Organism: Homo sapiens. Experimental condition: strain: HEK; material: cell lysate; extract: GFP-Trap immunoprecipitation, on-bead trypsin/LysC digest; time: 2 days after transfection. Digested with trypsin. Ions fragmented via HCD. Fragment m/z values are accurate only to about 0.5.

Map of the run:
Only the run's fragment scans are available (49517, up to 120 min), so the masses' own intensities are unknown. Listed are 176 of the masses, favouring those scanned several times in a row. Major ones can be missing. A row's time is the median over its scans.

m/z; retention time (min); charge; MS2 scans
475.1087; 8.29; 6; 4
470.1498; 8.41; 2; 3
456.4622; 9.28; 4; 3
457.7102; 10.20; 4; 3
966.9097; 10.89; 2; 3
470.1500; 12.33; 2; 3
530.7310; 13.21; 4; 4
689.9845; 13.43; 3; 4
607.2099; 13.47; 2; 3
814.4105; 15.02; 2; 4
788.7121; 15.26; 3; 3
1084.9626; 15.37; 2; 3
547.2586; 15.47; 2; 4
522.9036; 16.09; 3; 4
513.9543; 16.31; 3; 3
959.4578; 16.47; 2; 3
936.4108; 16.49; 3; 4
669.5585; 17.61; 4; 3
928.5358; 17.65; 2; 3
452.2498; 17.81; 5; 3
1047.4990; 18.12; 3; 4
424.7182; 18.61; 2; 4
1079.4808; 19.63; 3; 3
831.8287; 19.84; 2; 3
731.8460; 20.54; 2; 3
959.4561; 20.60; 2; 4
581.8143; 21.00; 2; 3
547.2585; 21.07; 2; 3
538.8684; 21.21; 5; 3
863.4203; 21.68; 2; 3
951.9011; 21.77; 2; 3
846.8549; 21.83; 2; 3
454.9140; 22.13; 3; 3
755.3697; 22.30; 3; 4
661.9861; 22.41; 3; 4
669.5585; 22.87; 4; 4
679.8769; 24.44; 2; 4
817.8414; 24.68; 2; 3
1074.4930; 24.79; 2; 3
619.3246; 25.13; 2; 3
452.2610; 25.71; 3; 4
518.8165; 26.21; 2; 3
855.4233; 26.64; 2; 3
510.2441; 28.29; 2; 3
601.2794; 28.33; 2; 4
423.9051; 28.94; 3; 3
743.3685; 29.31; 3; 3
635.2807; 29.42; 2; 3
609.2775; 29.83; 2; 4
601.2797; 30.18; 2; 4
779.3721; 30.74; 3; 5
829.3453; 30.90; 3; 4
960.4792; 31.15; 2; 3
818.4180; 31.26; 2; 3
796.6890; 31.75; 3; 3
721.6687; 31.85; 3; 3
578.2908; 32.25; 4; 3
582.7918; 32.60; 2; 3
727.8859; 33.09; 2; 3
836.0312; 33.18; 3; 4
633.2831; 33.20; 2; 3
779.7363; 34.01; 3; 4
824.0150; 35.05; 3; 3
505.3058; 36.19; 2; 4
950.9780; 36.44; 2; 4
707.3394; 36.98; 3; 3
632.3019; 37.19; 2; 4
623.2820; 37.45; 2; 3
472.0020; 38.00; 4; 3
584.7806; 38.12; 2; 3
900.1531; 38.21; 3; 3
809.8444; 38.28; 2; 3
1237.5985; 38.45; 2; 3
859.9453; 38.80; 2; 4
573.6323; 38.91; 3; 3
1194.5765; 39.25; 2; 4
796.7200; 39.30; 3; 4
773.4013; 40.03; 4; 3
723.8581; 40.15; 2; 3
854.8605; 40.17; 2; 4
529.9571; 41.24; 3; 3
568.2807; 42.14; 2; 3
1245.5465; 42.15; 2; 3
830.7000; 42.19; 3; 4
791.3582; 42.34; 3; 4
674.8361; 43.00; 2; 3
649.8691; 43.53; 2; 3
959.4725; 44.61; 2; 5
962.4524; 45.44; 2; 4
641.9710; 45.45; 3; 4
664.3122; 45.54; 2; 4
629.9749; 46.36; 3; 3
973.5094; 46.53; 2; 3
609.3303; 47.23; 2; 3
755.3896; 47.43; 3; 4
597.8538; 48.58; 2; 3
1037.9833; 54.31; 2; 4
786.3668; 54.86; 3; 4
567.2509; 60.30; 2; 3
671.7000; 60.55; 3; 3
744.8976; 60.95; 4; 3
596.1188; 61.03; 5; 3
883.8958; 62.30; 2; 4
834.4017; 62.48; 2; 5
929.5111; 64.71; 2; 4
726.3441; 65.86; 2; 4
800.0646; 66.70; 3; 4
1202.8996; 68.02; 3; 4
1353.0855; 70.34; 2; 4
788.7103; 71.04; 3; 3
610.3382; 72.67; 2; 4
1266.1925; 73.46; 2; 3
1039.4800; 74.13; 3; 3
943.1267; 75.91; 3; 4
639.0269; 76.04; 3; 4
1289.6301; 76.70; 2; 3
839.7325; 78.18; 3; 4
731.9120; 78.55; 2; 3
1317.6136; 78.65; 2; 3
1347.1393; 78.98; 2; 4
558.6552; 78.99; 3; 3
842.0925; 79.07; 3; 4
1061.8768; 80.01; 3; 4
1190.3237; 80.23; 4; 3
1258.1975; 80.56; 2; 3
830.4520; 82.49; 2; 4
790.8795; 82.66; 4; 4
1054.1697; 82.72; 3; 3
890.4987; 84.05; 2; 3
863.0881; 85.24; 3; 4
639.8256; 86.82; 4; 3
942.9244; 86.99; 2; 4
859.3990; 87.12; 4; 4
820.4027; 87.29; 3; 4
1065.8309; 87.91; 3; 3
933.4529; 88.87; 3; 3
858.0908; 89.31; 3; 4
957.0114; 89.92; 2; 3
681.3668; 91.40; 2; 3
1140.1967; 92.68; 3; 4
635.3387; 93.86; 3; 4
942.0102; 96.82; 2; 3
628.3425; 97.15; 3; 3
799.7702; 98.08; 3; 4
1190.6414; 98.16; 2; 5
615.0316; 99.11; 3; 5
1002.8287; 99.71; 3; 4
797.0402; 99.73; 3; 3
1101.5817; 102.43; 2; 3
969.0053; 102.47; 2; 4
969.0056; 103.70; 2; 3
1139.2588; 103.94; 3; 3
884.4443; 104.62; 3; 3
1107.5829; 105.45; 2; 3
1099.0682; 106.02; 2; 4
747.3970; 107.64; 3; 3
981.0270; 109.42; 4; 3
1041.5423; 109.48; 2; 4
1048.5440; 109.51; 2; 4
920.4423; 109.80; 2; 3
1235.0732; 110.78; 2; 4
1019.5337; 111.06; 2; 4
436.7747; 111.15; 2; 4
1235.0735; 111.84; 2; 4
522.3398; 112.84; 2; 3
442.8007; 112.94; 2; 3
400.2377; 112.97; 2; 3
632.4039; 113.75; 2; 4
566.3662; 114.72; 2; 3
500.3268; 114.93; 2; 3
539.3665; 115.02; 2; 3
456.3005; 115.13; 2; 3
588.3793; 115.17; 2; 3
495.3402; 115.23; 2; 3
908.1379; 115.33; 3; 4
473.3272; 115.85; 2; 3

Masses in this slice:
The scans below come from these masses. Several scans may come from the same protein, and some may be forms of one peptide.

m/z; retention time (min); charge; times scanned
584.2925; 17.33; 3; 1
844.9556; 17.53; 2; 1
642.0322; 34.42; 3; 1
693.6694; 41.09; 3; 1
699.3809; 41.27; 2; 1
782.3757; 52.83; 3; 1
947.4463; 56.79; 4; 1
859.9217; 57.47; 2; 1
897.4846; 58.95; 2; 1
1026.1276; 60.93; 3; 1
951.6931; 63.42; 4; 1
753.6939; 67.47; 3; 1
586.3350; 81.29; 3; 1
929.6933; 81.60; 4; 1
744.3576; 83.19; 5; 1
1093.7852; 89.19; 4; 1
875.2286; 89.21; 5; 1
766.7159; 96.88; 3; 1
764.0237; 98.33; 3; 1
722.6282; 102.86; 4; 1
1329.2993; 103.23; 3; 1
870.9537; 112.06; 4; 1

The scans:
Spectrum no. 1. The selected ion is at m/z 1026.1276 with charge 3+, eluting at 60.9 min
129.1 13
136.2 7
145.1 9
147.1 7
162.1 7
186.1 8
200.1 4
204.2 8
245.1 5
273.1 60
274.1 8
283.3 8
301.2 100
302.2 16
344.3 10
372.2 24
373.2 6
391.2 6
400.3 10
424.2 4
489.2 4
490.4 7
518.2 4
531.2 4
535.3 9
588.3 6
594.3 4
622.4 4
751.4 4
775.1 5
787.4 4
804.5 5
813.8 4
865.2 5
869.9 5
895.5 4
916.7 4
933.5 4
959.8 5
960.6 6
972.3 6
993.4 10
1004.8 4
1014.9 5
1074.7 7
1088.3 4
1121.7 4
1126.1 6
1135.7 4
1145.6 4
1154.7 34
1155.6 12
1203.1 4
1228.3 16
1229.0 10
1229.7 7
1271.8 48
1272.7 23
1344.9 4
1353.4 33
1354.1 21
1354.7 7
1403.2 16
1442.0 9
Annotation: 147.1 [y1 +K] | 204.2 [y2 +G] | 301.2 [y3 +P] | 400.3 [y4 +V] | 531.2 [y5 +M] | 804.5 [y8 +GSE] | 933.5 [y9 +E] | 775.1 [y15^2] | 895.5 [y18^2 +GAL] | 1074.7 [y21^2 +NDE] | 1126.1 [y22^2 +C] | 1154.7 [y23^2 +G] | 1228.3 [y24^2 +F] | 1271.8 [y25^2 +S] | 1353.4 [y26^2 +Y] | 145.1 [b2 +SG] | 273.1 [b3 +Q] | 372.2 [b4 +V] | 535.3 [b5 +Y] | 622.4 [b6 +S] | 129.1 [y1-H2O] | 186.1 [y2-H2O] | 283.3 [y3-H2O] | 787.4 [y8-NH3] | 1145.6 [y23-H2O^2] | 518.2 [b5-NH3] | 751.4 [b7-H2O] | 245.1 [a3] | 344.3 [a4] | 594.3 [a6] | 136.2 [Imm-Y] | 373.2 [b4 13C]
Peptide: SGQVYSFGCNDEGALGRDTSVEGSEMVPGK (90%)
Source protein: Regulator of chromosome condensation (RCC1, P18754)

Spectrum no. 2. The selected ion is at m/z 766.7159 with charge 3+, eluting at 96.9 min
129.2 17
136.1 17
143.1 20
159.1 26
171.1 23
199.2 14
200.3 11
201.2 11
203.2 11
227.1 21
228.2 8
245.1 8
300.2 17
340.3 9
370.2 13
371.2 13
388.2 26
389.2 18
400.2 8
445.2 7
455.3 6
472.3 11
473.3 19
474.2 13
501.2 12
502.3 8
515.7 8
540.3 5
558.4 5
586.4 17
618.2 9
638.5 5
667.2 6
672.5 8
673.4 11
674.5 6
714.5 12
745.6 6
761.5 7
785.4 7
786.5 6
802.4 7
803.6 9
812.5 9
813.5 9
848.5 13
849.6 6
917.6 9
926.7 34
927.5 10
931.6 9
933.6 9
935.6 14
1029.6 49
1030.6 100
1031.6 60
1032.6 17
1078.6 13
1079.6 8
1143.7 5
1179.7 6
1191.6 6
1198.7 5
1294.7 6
Annotation: 400.2 [y3 +PQR] | 501.2 [y4 +T] | 638.5 [y5 +H] | 848.5 [y7 +PI] | 935.6 [y8 +S] | 1179.7 [y10 +ML] | 1294.7 [y11 +D] | 812.5 [y14^2 +TDL] | 926.7 [y16^2 +PM] | 618.2 [y16^3] | 667.2 [y17^3 +F] | 171.1 [b2 +GL] | 300.2 [b3 +E] | 1030.6 [y9-H2O] | 803.6 [y14-H2O^2] | 673.4 [b12-H2O^2] | 143.1 [a2] | 917.6 [y16-H2O^2 or y8-H2O] | 849.6 [y7 13C] | 1031.6 [y9-H2O 13C]
Peptide: GLEFPMTDLDMLSPIHTPQR (98%)
Source protein: Target of Myb1 membrane trafficking protein (TOM1, O60784)

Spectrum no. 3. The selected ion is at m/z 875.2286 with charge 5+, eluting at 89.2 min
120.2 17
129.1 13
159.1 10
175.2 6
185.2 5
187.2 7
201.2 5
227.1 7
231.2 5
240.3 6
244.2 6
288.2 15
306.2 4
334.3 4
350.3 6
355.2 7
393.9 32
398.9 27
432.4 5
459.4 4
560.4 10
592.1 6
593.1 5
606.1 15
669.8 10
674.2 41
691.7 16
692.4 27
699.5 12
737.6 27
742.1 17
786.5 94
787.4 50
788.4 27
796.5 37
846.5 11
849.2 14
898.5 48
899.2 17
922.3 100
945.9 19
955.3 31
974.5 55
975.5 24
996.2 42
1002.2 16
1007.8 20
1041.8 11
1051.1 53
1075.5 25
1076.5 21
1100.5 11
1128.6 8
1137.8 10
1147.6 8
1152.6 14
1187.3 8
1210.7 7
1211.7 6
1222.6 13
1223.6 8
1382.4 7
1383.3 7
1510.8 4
Annotation: 175.2 [y1 +R] | 432.4 [y3 +WA] | 560.4 [y4 +Q] | 786.5 [y6 +PE] | 393.9 [y6^2] | 459.4 [y7^2 +M] | 974.5 [y8 +G] | 1075.5 [y9 +T] | 1222.6 [y10 +F] | 1210.7 [b10] | 606.1 [b10^2] | 1137.8 [b19^2] | 1187.3 [b20^2 +V] | 1382.4 [b24^2] | 922.3 [b24^3] | 1510.8 [b27^2 +VTG] | 1007.8 [b27^3] | 1152.6 [b31^3] | 240.3 [b2-H2O] | 1128.6 [b19-H2O^2] | 120.2 [Imm-F] | 159.1 [Imm-W] | 787.4 [y6 13C] | 975.5 [y8 13C] | 1076.5 [y9 13C] | 1211.7 [b10 13C] | 1223.6 [y10 13C]
Peptide: KEKERPEISLPSDFEHTIHVGFDAVTGEFTGMPEQWAR isolated at M+1 (30%); else KEKER(cit)PEISLPSDFEHTIHVGFDAVTGEFTGMPEQWAR (5%)
The extra dalton could be deamidation or an isotope peak.
Source protein: Serine/threonine-protein kinase PAK 1 (PAK1, Q13153), if the peptide is right

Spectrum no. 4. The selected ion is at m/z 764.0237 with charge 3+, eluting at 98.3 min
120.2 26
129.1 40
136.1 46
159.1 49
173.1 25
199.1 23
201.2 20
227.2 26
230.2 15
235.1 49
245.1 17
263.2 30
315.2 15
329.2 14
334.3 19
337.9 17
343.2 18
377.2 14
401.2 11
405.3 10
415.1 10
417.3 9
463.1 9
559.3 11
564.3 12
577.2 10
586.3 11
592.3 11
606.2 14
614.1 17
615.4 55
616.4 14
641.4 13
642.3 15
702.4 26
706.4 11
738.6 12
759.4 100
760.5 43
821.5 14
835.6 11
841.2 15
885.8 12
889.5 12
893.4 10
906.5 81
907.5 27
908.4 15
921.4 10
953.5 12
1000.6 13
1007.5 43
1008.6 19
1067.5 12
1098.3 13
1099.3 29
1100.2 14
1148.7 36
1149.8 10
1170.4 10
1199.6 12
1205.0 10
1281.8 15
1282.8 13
Annotation: 615.4 [y5] | 702.4 [y6 +S] | 759.4 [y7 +G] | 906.5 [y8 +F] | 1007.5 [y9 +T] | 263.2 [b2 +VY] | 334.3 [b3 +A] | 405.3 [b4 +A] | 577.2 [b6 +AT] | 706.4 [b7 +E] | 821.5 [b8 +D] | 1067.5 [b10 +MD] | 1170.4 [b11 +C] | 642.3 [b12^2 +L] | 401.2 [y3-H2O] | 889.5 [y8-NH3] | 245.1 [b2-H2O] | 559.3 [b6-H2O] | 235.1 [a2] | 377.2 [a4] | 120.2 [Imm-F] | 136.1 [Imm-Y] | 616.4 [y5 13C] | 760.5 [y7 13C] | 907.5 [y8 13C] | 1008.6 [y9 13C]
Peptide: VYAAATEDMDCLTFGSPVLMR (90%)
Source protein: Flap endonuclease 1 (FEN1, P39748)

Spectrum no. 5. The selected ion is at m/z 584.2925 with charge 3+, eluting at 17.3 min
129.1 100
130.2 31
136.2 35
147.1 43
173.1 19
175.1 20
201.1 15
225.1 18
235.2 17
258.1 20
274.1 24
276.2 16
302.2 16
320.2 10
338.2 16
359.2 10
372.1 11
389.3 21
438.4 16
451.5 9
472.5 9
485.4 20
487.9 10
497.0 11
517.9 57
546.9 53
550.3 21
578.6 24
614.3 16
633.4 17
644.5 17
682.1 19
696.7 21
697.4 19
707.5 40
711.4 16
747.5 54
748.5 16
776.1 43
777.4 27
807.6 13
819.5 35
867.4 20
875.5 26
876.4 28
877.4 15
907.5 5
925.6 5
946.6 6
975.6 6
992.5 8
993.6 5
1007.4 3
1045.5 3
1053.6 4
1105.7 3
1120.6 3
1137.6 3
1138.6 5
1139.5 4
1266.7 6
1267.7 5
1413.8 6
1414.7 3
Annotation: 147.1 [y1 +K] | 276.2 [y2 +E] | 389.3 [y3 +L] | 633.4 [y5 +ED] | 747.5 [y6 +N] | 875.5 [y7 +K] | 438.4 [y7^2] | 487.9 [y8^2 +V] | 1137.6 [y9 +Y] | 1266.7 [y10 +E] | 1413.8 [y11 +F] | 707.5 [y11^2] | 776.1 [y12^2 +H] | 517.9 [y12^3] | 819.5 [y13^2 +S] | 546.9 [y13^3] | 201.1 [b2 +LS] | 338.2 [b3 +H] | 485.4 [b4 +F] | 614.3 [b5 +E] | 777.4 [b6 +Y] | 876.4 [b7 +V] | 682.1 [b11^2] | 129.1 [y1-H2O] | 258.1 [y2-H2O] | 1120.6 [y9-NH3] | 320.2 [b3-H2O] | 173.1 [a2] | 578.6 [parent-H2O^3] | 136.2 [Imm-Y] | 748.5 [y6 13C] | 877.4 [b7 13C] | 1267.7 [y10 13C] | 1414.7 [y11 13C]
Peptide: LSHFEYVKNEDLEK (99%)
Source protein: Activated CDC42 kinase 1 (TNK2, Q07912)

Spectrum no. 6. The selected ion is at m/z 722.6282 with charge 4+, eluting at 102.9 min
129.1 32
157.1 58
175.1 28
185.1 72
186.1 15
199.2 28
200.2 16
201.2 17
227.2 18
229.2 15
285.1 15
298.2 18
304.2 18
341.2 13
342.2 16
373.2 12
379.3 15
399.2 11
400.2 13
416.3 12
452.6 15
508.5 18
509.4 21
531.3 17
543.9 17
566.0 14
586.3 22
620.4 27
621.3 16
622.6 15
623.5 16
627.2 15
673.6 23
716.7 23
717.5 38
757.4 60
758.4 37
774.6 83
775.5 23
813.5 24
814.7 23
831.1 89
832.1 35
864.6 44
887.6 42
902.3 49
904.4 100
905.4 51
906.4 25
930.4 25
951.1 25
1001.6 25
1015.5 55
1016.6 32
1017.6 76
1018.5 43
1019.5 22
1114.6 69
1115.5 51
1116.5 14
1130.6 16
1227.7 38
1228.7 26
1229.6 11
Annotation: 175.1 [y1 +R] | 620.4 [y6] | 757.4 [y7 +H] | 379.3 [y7^2] | 904.4 [y8 +F] | 1017.6 [y9 +I] | 509.4 [y9^2] | 1130.6 [y10 +I] | 566.0 [y10^2] | 673.6 [y12^2 +TN] | 774.6 [y14^2 +DS] | 831.1 [y15^2 +I] | 887.6 [y16^2 +I] | 1001.6 [y18^2 +EV] | 185.1 [b2 +LA] | 298.2 [b3 +L] | 1015.5 [b9] | 508.5 [b9^2] | 1114.6 [b10 +V] | 1227.7 [b11 +I] | 813.5 [b15-H2O^2] | 157.1 [a2 or y1-H2O] | 905.4 [y8 13C] | 1016.6 [b9 13C] | 1018.5 [y9 13C] | 1115.5 [b10 13C] | 1228.7 [b11 13C]
Peptide: LALSEEDKEVIIDSTNIIFHCAATVR (90%)
Source protein: Fatty acyl-CoA reductase 1 (FAR1, Q8WVX9)

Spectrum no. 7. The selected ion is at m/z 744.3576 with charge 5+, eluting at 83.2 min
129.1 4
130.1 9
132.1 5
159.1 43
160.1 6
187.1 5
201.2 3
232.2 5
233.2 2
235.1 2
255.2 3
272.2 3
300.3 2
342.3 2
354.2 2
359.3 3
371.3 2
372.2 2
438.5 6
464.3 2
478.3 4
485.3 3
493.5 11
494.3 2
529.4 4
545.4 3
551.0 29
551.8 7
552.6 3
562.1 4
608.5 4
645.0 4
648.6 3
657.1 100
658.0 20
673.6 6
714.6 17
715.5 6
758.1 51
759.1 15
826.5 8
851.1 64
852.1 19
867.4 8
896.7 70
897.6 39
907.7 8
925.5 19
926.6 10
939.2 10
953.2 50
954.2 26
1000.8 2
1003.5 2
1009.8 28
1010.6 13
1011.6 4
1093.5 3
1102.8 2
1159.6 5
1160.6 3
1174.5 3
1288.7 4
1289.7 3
Annotation: 359.3 [y3 +SPR] | 529.4 [y5 +GI] | 493.5 [y9^2] | 551.0 [y10^2 +D] | 608.5 [y11^2 +D] | 657.1 [y12^2 +P] | 714.6 [y13^2 +D] | 758.1 [y14^2 +S] | 851.1 [y15^2 +W] | 300.3 [b3 +ALD] | 826.5 [b7] | 925.5 [b8 +V] | 1159.6 [b10 +PH] | 1288.7 [b11 +E] | 645.0 [b11^2] | 896.7 [b16^2] | 953.2 [b17^2 +L] | 1009.8 [b18^2 +L] | 255.2 [y2-NH3] | 159.1 [Imm-W] | 926.6 [b8 13C] | 1160.6 [b10 13C] | 1289.7 [b11 13C]
Peptide: ALDRLQEVPHEGPMCDLLWSDPDDRGGWGISPR (90%)
Source protein: Serine/threonine-protein phosphatase 2A catalytic subunit alpha isoform (PPP2CA, P67775) (or a close relative)

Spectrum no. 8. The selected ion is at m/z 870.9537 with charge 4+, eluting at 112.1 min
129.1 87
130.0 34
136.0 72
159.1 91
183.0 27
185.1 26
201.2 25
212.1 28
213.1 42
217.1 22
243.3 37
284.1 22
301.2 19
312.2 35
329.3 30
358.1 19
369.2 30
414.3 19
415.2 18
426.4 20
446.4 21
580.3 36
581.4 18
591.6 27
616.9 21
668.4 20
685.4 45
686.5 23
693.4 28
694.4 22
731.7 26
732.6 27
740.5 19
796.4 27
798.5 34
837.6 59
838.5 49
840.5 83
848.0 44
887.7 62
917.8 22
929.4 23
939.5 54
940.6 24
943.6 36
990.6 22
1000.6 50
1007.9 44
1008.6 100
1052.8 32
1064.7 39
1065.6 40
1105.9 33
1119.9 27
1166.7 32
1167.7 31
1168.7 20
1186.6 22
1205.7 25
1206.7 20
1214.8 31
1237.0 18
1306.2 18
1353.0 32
Annotation: 580.3 [y4] | 693.4 [y5 +I] | 840.5 [y6 +F] | 939.5 [y7 +V] | 1052.8 [y8 +L] | 1166.7 [y9 +N] | 446.4 [b9^2] | 990.6 [b10 +V] | 616.9 [b12^2 +NQ] | 837.6 [b16^2] | 943.6 [b18^2 +VL] | 1007.9 [b19^2 +E] | 1064.7 [b20^2 +I] | 1214.8 [b22^2 +WN] | 848.0 [b23^3 +L] | 1205.7 [b22-H2O^2] | 136.0 [Imm-Y] | 159.1 [Imm-W] | 581.4 [y4 13C] | 940.6 [y7 13C]
Peptide: IGGRDAAHLVNQDDPNVLEIWNLVFIQYNR isolated at M+1 (98%)
Source protein: Alanine--tRNA ligase, cytoplasmic (AARS1, P49588)

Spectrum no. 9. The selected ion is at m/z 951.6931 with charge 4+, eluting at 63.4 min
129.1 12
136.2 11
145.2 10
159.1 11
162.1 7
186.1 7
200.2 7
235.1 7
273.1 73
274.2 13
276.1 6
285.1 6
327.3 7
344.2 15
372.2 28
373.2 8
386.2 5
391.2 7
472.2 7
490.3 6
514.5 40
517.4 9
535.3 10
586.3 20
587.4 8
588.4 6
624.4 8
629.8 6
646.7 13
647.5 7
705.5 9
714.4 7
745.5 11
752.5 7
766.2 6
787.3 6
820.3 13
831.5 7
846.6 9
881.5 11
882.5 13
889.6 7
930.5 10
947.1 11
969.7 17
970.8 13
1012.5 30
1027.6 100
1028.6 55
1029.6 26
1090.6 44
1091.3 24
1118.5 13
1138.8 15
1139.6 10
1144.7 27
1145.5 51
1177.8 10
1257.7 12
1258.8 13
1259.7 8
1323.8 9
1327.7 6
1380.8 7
Annotation: 276.1 [y2 +EK] | 517.4 [y4 +LQ] | 745.5 [y6 +VE] | 930.5 [y8 +GK] | 1027.6 [y9 +P] | 514.5 [y9^2] | 1257.7 [y11 +MV] | 766.2 [y14^2 +GSE] | 1258.8 [y24^2] | 882.5 [y25^3 +E] | 1380.8 [y26^2 +D] | 1012.5 [y29^3 +GCN] | 1090.6 [y31^3 +SF] | 1144.7 [y32^3 +Y] | 1177.8 [y33^3 +V] | 145.2 [b2 +SG] | 273.1 [b3 +Q] | 372.2 [b4 +V] | 535.3 [b5 +Y] | 129.1 [y1-H2O] | 386.2 [y3-H2O] | 344.2 [a4] | 947.1 [parent-H2O^4] | 136.2 [Imm-Y] | 1028.6 [y9 13C]
Peptide: SGQVYSFGCNDEGALGRDTSVEGSEMVPGKVELQEK isolated at M+1 (35%)
Source protein: Regulator of chromosome condensation (RCC1, P18754), if the peptide is right

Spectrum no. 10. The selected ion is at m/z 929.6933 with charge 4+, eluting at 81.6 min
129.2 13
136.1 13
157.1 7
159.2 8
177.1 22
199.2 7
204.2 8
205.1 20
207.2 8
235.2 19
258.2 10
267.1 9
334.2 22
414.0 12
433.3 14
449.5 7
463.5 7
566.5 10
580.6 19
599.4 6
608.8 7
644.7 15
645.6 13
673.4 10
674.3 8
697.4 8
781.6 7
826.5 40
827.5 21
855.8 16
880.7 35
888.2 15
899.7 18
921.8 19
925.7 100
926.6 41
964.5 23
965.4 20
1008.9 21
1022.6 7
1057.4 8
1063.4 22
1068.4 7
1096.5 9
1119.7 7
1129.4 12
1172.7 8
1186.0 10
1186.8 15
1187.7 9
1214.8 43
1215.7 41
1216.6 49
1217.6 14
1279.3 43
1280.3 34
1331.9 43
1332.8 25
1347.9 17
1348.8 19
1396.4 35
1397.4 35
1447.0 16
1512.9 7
Annotation: 1186.0 [y21^2] | 1214.8 [y22^2 +G] | 1279.3 [y23^2 +E] | 1347.9 [y24^2 +H] | 1396.4 [y25^2 +P] | 964.5 [y26^3 +V] | 826.5 [b7] | 414.0 [b7^2] | 463.5 [b8^2 +V] | 1022.6 [b9 +P] | 580.6 [b10^2 +H] | 673.4 [b12^2 +EG] | 1063.4 [b28^3] | 159.2 [Imm-W] | 827.5 [b7 13C]
Peptide: ALDRLQEVPHEGPM[+15.9949]CDLLWSDPD[-18.0106]DRGGWGISPR (10%); else ALDRLQEVPHEGPM[+15.9949]CDLLWSDPDD[-18.0106]RGGWGISPR (10%); else ALDRLQEVPHEGPM[+15.9949]CDLLWSDPDDRGGWGIS[-18.0106]PR (5%); else ALDRLQEVPHEGPM[+15.9949]CD[-18.0106]LLWSDPDDRGGWGISPR (5%)
Positional isomers that this scan does not fully resolve.
Source protein: Serine/threonine-protein phosphatase 2A catalytic subunit alpha isoform (PPP2CA, P67775) (or a close relative), if the peptide is right

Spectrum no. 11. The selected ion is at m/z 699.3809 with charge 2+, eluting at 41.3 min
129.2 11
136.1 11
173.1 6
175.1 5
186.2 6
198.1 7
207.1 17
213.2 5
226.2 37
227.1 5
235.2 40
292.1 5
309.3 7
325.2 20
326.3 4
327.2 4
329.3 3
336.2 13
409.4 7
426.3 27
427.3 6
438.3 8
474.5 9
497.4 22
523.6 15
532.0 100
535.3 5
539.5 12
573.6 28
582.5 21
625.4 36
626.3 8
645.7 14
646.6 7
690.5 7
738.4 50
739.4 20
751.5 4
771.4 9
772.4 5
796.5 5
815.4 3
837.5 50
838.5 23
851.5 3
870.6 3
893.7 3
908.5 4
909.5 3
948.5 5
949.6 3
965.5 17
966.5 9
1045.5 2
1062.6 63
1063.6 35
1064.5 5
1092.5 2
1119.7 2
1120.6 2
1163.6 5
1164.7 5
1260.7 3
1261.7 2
Annotation: 175.1 [y1 +R] | 329.3 [y3 +GP] | 426.3 [y4 +P] | 497.4 [y5 +A] | 625.4 [y6 +Q] | 738.4 [y7 +I] | 837.5 [y8 +V] | 965.5 [y9 +Q] | 1062.6 [y10 +P] | 532.0 [y10^2] | 1163.6 [y11 +T] | 582.5 [y11^2] | 235.2 [b2 +YA] | 336.2 [b3 +T] | 948.5 [y9-NH3] | 573.6 [y11-H2O^2] | 207.1 [a2] | 690.5 [parent-H2O^2] | 427.3 [y4 13C] | 626.3 [y6 13C] | 739.4 [y7 13C] | 838.5 [y8 13C] | 949.6 [y9-NH3 13C] | 966.5 [y9 13C] | 1063.6 [y10 13C] | 1164.7 [y11 13C]
Peptide: YATPQVIQAPGPR (99%)
Source protein: Activated CDC42 kinase 1 (TNK2, Q07912)

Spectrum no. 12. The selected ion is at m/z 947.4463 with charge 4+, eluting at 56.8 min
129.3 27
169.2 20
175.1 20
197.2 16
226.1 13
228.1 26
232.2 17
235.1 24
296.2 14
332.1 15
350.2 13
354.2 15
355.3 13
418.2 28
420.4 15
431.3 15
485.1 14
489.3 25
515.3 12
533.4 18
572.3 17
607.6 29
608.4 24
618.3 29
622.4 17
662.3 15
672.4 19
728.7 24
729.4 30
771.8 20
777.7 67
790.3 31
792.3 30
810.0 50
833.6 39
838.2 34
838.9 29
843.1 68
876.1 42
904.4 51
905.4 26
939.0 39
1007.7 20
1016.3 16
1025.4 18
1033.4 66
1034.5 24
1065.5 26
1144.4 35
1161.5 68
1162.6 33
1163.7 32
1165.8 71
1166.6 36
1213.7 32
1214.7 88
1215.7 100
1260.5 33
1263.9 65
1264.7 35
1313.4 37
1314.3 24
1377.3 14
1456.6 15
Annotation: 175.1 [y1 +R] | 232.2 [y2 +G] | 418.2 [y4 +GE] | 489.3 [y5 +A] | 618.3 [y6 +E] | 790.3 [y8 +GD] | 904.4 [y9 +N] | 1033.4 [y10 +E] | 1161.5 [y11 +Q] | 1260.5 [y12 +V] | 1456.6 [y14 +PV] | 350.2 [b3 +DFS] | 1165.8 [b20^2] | 777.7 [b20^3] | 810.0 [b21^3 +P] | 1263.9 [b22^2 +V] | 843.1 [b22^3] | 1313.4 [b23^2 +V] | 876.1 [b23^3] | 1377.3 [b24^2 +Q] | 1016.3 [y10-NH3] | 332.1 [b3-H2O] | 431.3 [b4-H2O] | 235.1 [a2] | 905.4 [y9 13C] | 1034.5 [y10 13C]
Peptide: DFSVQIKFPDREENAVHSTEPVVQENGDEAGEGR isolated at M+1 (65%); else DFSVQIKFPDR(cit)EENAVHSTEPVVQENGDEAGEGR (10%); else DFSVQIKFPDREEN(deam)AVHSTEPVVQENGDEAGEGR (10%)
Source protein: Vigilin (HDLBP, Q00341), if the peptide is right

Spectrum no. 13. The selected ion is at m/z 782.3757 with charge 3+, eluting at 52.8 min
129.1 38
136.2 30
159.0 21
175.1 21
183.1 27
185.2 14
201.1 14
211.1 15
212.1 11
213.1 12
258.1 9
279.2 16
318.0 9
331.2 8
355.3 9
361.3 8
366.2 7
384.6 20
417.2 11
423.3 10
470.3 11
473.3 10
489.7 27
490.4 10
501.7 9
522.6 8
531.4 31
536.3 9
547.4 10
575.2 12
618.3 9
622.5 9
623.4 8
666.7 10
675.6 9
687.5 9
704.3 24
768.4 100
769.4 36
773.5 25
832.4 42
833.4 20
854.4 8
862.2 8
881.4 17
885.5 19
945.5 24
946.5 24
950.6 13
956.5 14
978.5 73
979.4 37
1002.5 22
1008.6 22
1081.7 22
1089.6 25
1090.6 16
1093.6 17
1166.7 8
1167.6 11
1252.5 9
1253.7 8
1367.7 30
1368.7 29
Annotation: 470.3 [y4] | 768.4 [y7 +PNS] | 881.4 [y8 +L] | 978.5 [y9 +P] | 1093.6 [y10 +D] | 547.4 [y10^2] | 575.2 [b5] | 704.3 [b6 +E] | 832.4 [b7 +Q] | 945.5 [b8 +L] | 473.3 [b8^2] | 1002.5 [b9 +G] | 501.7 [b9^2] | 1089.6 [b10 +S] | 1252.5 [b11 +Y] | 1367.7 [b12 +D] | 129.1 [y1-H2O] | 258.1 [y2-H2O] | 536.3 [b10-H2O^2] | 675.6 [b12-H2O^2] | 279.2 [y5^2 or b5-H2O^2] | 136.2 [Imm-Y] | 769.4 [y7 13C] | 833.4 [b7 13C] | 979.4 [y9 13C] | 1090.6 [b10 13C] | 1368.7 [b12 13C]
Peptide: DGRFVEQLGSYDPLPNSHGEK (99%)
Source protein: Small ribosomal subunit protein bS16m (MRPS16, Q9Y3D3)

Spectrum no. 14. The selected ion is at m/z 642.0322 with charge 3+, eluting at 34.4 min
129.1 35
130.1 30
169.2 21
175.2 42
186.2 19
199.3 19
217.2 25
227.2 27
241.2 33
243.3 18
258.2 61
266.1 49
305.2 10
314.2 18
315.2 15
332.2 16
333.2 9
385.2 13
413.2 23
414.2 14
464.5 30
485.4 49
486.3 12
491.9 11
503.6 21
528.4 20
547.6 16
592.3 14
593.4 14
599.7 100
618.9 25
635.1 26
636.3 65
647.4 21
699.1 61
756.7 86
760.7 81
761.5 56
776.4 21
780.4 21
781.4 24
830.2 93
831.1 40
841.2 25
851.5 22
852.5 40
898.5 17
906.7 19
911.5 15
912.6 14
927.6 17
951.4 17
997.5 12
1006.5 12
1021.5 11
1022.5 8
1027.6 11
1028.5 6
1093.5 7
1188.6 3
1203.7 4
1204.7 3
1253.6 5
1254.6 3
Annotation: 528.4 [y4] | 599.7 [y5 +A] | 756.7 [y13^2] | 898.5 [y15^2 +PW] | 227.2 [b2 +EP] | 413.2 [b3 +W] | 699.1 [b12^2] | 129.1 [y1-H2O] | 199.3 [a2] | 385.2 [a3] | 636.3 [parent-H2O^3]
Peptide: EPWTIESQVRVARKPK (50%)
Source protein: Isoform 4 of Zinc finger protein 415 (ZNF415, Q09FC8-4), if the peptide is right

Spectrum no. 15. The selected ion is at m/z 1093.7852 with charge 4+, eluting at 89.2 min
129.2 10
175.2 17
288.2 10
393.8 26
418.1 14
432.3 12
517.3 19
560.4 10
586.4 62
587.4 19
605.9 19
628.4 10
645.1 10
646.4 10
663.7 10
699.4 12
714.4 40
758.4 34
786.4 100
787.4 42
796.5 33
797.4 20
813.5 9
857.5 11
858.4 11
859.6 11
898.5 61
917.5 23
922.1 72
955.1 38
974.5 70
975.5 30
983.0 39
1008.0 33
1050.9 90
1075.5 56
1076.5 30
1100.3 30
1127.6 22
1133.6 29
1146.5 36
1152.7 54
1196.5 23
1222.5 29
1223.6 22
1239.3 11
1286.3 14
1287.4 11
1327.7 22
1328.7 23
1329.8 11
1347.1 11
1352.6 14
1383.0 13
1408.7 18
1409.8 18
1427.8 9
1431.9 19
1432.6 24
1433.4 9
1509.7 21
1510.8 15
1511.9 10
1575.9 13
Annotation: 175.2 [y1 +R] | 432.3 [y3 +WA] | 560.4 [y4 +Q] | 786.4 [y6 +PE] | 393.8 [y6^2] | 917.5 [y7 +M] | 974.5 [y8 +G] | 1075.5 [y9 +T] | 1222.5 [y10 +F] | 1408.7 [y12 +GE] | 1286.3 [y34^3] | 605.9 [b10^2] | 1347.1 [b23^2] | 922.1 [b24^3 +A] | 1008.0 [b27^3 +VTG] | 1050.9 [b28^3 +E] | 1133.6 [b30^3 +FT] | 1152.7 [b31^3 +G] | 955.1 [y25^3 or b25^3] | 1431.9 [b25^2 or y25^2] | 1509.7 [y13 or b13] | 787.4 [y6 13C] | 975.5 [y8 13C] | 1076.5 [y9 13C] | 1223.6 [y10 13C] | 1409.8 [y12 13C]
Peptide: KEKERPEISLPSDFEHTIHVGFDAVTGEFTGMPEQWAR isolated at M+1 (60%); else KEKER(cit)PEISLPSDFEHTIHVGFDAVTGEFTGMPEQWAR (25%)
The extra dalton could be deamidation or an isotope peak.
Source protein: Serine/threonine-protein kinase PAK 1 (PAK1, Q13153)

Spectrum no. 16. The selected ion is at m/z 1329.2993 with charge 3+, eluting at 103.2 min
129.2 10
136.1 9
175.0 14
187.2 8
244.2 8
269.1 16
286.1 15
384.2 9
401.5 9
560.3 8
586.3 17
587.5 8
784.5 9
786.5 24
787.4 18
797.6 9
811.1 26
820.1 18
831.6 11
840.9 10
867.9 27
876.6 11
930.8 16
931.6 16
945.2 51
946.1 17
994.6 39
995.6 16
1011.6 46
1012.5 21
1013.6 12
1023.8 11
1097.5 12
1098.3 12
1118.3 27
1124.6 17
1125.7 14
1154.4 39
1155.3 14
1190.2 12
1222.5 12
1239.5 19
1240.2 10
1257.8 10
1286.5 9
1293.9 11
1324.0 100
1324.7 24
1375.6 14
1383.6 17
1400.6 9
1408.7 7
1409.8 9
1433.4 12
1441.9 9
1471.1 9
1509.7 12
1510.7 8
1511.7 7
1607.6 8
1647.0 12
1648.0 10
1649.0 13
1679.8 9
Annotation: 175.0 [y1 +R] | 560.3 [y4 +QWA] | 786.5 [y6 +PE] | 1222.5 [y10] | 1408.7 [y12 +GE] | 1509.7 [y13 +T] | 1679.8 [y15 +AV] | 1118.3 [y20^2] | 1293.9 [y23^2 +HTI] | 1286.5 [y34^3] | 286.1 [b2 +ER] | 1124.6 [b10] | 1400.6 [b12 +FE] | 820.1 [b14^2 +HT] | 876.6 [b15^2 +I] | 945.2 [b16^2 +H] | 994.6 [b17^2 +V] | 1154.4 [b20^2 +GFD] | 1239.5 [b22^2 +AV] | 269.1 [b2-NH3] | 1383.6 [b12-NH3] | 1125.7 [b10 13C] | 1510.7 [y13 13C]
Peptide: ERPEISLPSDFEHTIHVGFDAVTGEFTGMPEQWAR (90%)
Source protein: Serine/threonine-protein kinase PAK 1 (PAK1, Q13153)

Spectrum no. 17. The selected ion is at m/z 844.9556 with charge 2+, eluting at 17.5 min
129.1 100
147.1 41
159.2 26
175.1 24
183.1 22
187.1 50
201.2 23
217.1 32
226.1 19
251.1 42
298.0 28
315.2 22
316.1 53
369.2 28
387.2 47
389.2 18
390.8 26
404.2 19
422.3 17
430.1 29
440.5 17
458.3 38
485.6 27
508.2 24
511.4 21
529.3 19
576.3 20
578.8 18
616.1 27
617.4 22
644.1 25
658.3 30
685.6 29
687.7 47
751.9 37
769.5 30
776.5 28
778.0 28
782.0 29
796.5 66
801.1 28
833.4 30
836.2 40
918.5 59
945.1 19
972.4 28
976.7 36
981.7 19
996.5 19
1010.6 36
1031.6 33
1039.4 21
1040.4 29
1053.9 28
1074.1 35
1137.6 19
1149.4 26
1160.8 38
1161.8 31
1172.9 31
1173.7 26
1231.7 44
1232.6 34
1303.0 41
Annotation: 147.1 [y1 +K] | 404.2 [y3 +KE] | 918.5 [y8] | 1031.6 [y9 +L] | 1160.8 [y10 +E] | 1231.7 [y11 +A] | 1303.0 [y12 +A] | 687.7 [y13^2 +A] | 751.9 [y14^2 +E] | 187.1 [b2 +SV] | 316.1 [b3 +E] | 387.2 [b4 +A] | 458.3 [b5 +A] | 529.3 [b6 +A] | 658.3 [b7 +E] | 1172.9 [b12] | 129.1 [y1-H2O] | 298.0 [b3-H2O] | 369.2 [b4-H2O] | 511.4 [b6-H2O] | 1039.4 [b11-H2O] | 1040.4 [b11-NH3] | 159.2 [a2] | 836.2 [parent-H2O^2] | 1161.8 [y10 13C] | 1173.7 [b12 13C] | 1232.6 [y11 13C]
Peptide: SVEAAAELSAKDLKEK (99%)
Source protein: Parathymosin (PTMS, P20962)

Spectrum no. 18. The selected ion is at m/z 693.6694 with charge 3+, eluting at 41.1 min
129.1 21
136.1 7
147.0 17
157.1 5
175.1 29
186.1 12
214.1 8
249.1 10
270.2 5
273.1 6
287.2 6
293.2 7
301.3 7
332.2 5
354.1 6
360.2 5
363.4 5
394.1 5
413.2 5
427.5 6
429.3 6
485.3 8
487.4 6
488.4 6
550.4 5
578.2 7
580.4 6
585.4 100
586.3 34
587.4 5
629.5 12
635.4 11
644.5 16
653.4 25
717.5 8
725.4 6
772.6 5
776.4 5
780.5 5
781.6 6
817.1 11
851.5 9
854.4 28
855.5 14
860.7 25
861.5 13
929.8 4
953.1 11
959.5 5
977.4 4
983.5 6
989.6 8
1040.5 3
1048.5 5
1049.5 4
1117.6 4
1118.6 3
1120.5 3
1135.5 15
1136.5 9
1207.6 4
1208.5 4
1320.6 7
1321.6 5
Annotation: 488.4 [y4] | 585.4 [y5 +P] | 293.2 [y5^2] | 854.4 [y8 +PGD] | 983.5 [y9 +E] | 1120.5 [y10 +H] | 1320.6 [y12 +LS] | 717.5 [y13^2 +L] | 781.6 [y14^2 +Q] | 817.1 [y15^2 +A] | 860.7 [y16^2 +S] | 360.2 [b4] | 959.5 [b10] | 270.2 [y2-H2O] | 851.5 [y16-H2O^2] | 214.1 [b3-H2O] | 147.0 [a2] | 332.2 [a4] | 175.1 [y1 or b2] | 953.1 [y18^2 or b19^2] | 586.3 [y5 13C] | 855.5 [y8 13C] | 1321.6 [y12 13C]
Peptide: SSGQSAQLLSHEPGDPPCLR (90%)
Source protein: Nuclear pore complex protein Nup93 (NUP93, Q8N1F7)

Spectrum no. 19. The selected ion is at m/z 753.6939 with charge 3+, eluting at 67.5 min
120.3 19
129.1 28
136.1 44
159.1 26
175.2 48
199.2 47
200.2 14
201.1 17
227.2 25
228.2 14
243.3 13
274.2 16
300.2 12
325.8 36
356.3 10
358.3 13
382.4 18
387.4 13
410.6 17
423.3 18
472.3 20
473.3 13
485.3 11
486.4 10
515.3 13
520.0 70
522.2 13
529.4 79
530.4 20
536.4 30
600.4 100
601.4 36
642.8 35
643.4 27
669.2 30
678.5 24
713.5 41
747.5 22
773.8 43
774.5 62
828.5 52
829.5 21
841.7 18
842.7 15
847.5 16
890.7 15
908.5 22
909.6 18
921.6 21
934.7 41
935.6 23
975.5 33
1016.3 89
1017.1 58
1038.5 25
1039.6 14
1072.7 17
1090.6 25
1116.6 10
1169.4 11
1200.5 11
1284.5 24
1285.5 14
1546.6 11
Annotation: 175.2 [y1 +R] | 472.3 [y4 +PSI] | 529.4 [y5 +G] | 600.4 [y6 +A] | 713.5 [y7 +I] | 828.5 [y8 +D] | 975.5 [y9 +F] | 1090.6 [y10 +D] | 669.2 [y12^2 +DM] | 423.3 [b3 +REH] | 536.4 [b4 +I] | 325.8 [b5^2 +N] | 382.4 [b6^2 +L] | 1038.5 [b9 +GCD] | 520.0 [b9^2] | 1284.5 [b11 +MD] | 642.8 [b11^2] | 1546.6 [b13 +FD] | 773.8 [b13^2] | 358.3 [y3-NH3] | 129.1 [a1] | 530.4 [y5 13C] | 601.4 [y6 13C] | 829.5 [y8 13C] | 1039.6 [b9 13C] | 1285.5 [b11 13C]
Peptide: REHINLGCDMDFDIAGPSIR (90%)
Source protein: Non-selective voltage-gated ion channel VDAC1 (VDAC1, P21796)

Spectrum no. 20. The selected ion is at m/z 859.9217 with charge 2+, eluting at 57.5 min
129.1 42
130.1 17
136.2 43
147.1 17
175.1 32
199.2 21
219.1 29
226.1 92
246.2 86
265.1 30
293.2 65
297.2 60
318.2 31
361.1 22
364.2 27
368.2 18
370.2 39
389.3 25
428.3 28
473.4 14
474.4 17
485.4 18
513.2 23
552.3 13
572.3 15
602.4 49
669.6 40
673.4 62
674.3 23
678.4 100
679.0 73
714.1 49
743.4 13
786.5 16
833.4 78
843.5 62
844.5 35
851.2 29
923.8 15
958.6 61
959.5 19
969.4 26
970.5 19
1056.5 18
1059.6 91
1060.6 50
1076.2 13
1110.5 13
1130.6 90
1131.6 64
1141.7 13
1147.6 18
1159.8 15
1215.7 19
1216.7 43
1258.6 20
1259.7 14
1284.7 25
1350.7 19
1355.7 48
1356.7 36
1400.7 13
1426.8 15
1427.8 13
Annotation: 175.1 [y1 +R] | 246.2 [y2 +A] | 361.1 [y3 +D] | 474.4 [y4 +L] | 602.4 [y6 +GA] | 673.4 [y7 +A] | 786.5 [y8 +L] | 843.5 [y9 +G] | 958.6 [y10 +D] | 1059.6 [y11 +T] | 1130.6 [y12 +A] | 1258.6 [y13 +Q] | 1355.7 [y14 +P] | 678.4 [y14^2] | 1426.8 [y15 +A] | 714.1 [y15^2] | 293.2 [b2 +YE] | 364.2 [b3 +A] | 572.3 [b5-NH3] | 743.4 [b7-H2O] | 265.1 [a2] | 851.2 [parent-H2O^2] | 674.3 [y7 13C] | 844.5 [y9 13C] | 959.5 [y10 13C] | 1060.6 [y11 13C] | 1131.6 [y12 13C] | 1259.7 [y13 13C] | 1356.7 [y14 13C] | 1427.8 [y15 13C]
Peptide: YEAPQATDGLAGALDAR (99%)
Source protein: Target of Myb1 membrane trafficking protein (TOM1, O60784)

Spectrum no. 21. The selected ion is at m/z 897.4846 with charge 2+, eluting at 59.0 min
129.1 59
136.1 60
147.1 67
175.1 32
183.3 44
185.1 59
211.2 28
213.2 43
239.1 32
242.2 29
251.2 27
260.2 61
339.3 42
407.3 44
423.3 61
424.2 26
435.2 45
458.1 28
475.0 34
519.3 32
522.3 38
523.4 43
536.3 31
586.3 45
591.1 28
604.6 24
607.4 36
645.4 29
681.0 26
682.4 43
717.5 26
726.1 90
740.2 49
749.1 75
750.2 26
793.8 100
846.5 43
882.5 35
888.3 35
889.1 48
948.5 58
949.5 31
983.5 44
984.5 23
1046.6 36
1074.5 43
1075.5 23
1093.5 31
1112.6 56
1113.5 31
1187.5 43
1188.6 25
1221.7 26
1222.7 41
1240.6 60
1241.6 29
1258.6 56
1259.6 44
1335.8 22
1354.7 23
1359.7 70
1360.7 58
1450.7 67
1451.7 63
Annotation: 147.1 [y1 +K] | 260.2 [y2 +L] | 423.3 [y3 +Y] | 586.3 [y4 +Y] | 846.5 [y6 +PY] | 1074.5 [y8 +NN] | 1187.5 [y9 +L] | 1258.6 [y10 +A] | 1359.7 [y11 +T] | 749.1 [y12^2 +H] | 185.1 [b2 +IA] | 435.2 [b4 +LH] | 536.3 [b5 +T] | 607.4 [b6 +A] | 948.5 [b9 +LNN] | 129.1 [y1-H2O] | 242.2 [y2-H2O] | 1354.7 [b12-NH3] | 888.3 [parent-H2O^2] | 136.1 [Imm-Y] | 949.5 [b9 13C] | 1075.5 [y8 13C] | 1188.6 [y9 13C] | 1259.6 [y10 13C] | 1360.7 [y11 13C]
Peptide: IALHTALNNPYYYLK (99%)
Source protein: Origin recognition complex subunit 3 (ORC3, Q9UBD5)

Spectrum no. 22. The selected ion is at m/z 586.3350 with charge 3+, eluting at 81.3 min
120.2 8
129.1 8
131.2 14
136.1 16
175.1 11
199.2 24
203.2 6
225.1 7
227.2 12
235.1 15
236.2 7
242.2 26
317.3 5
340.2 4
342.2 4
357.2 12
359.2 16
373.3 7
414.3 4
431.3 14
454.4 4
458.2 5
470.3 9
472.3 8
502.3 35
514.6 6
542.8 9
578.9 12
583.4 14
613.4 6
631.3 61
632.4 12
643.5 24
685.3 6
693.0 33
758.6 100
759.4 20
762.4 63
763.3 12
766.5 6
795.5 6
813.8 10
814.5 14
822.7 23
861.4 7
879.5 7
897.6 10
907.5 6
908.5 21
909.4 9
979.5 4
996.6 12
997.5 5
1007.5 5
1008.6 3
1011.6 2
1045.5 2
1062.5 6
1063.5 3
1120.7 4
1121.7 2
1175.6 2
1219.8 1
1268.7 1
Annotation: 175.1 [y1 +R] | 458.2 [y8^2] | 578.9 [y10^2 +QL] | 643.5 [y11^2 +E] | 693.0 [y12^2 +V] | 758.6 [y13^2 +M] | 822.7 [y14^2 +Q] | 242.2 [b2 +IQ] | 373.3 [b3 +M] | 472.3 [b4 +V] | 225.1 [b2-NH3] | 454.4 [b4-H2O] | 583.4 [b5-H2O] | 120.2 [Imm-F]
Peptide: IQMVEQLFGLGLRPR (99%)
Source protein: a variant or close relative of Activated CDC42 kinase 1 (TNK2, Q07912)

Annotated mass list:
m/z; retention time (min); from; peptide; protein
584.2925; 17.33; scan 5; LSHFEYVKNEDLEK; TNK2
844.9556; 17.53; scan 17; SVEAAAELSAKDLKEK; PTMS
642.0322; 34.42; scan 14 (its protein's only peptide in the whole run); EPWTIESQVRVARKPK (only a guess); ZNF415, if the peptide is right (rests on one peptide)
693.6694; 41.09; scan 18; SSGQSAQLLSHEPGDPPCLR; NUP93
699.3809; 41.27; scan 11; YATPQVIQAPGPR; TNK2
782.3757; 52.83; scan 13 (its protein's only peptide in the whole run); DGRFVEQLGSYDPLPNSHGEK; MRPS16 (rests on one peptide)
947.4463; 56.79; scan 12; DFSVQIKFPDREENAVHSTEPVVQENGDEAGEGR isolated at M+1 (uncertain); HDLBP, if the peptide is right
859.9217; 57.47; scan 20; YEAPQATDGLAGALDAR; TOM1
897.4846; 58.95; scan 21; IALHTALNNPYYYLK; ORC3
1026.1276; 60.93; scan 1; SGQVYSFGCNDEGALGRDTSVEGSEMVPGK; RCC1
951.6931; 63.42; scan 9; SGQVYSFGCNDEGALGRDTSVEGSEMVPGKVELQEK isolated at M+1 (only a guess); RCC1, if the peptide is right
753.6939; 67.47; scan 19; REHINLGCDMDFDIAGPSIR; VDAC1
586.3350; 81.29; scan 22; IQMVEQLFGLGLRPR; a variant or close relative of TNK2
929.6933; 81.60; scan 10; ALDRLQEVPHEGPM[+15.9949]CDLLWSDPD[-18.0106]DRGGWGISPR (only a guess); PPP2CA (or a close relative), if the peptide is right
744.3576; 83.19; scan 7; ALDRLQEVPHEGPMCDLLWSDPDDRGGWGISPR; PPP2CA (or a close relative)
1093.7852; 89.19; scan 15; KEKERPEISLPSDFEHTIHVGFDAVTGEFTGMPEQWAR isolated at M+1 (uncertain); PAK1
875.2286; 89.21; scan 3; KEKERPEISLPSDFEHTIHVGFDAVTGEFTGMPEQWAR isolated at M+1 (only a guess); PAK1, if the peptide is right
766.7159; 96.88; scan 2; GLEFPMTDLDMLSPIHTPQR; TOM1
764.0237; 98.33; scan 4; VYAAATEDMDCLTFGSPVLMR; FEN1
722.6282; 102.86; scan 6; LALSEEDKEVIIDSTNIIFHCAATVR; FAR1
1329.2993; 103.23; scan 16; ERPEISLPSDFEHTIHVGFDAVTGEFTGMPEQWAR; PAK1
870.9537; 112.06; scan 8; IGGRDAAHLVNQDDPNVLEIWNLVFIQYNR isolated at M+1; AARS1

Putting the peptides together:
- Scans 2 and 20: 2 peptides of Target of Myb1 membrane trafficking protein (TOM1, O60784). These scans cover residues 148-167 and 386-402 of its 492 residues.
- Scans 5, 11 and 22: 3 peptides of Activated CDC42 kinase 1 (TNK2, Q07912) or of its close relatives.
- Scans 15 and 16: 2 peptides of Serine/threonine-protein kinase PAK 1 (PAK1, Q13153). These scans cover residues 68-105 of its 545 residues. Scan 3 may belong here too.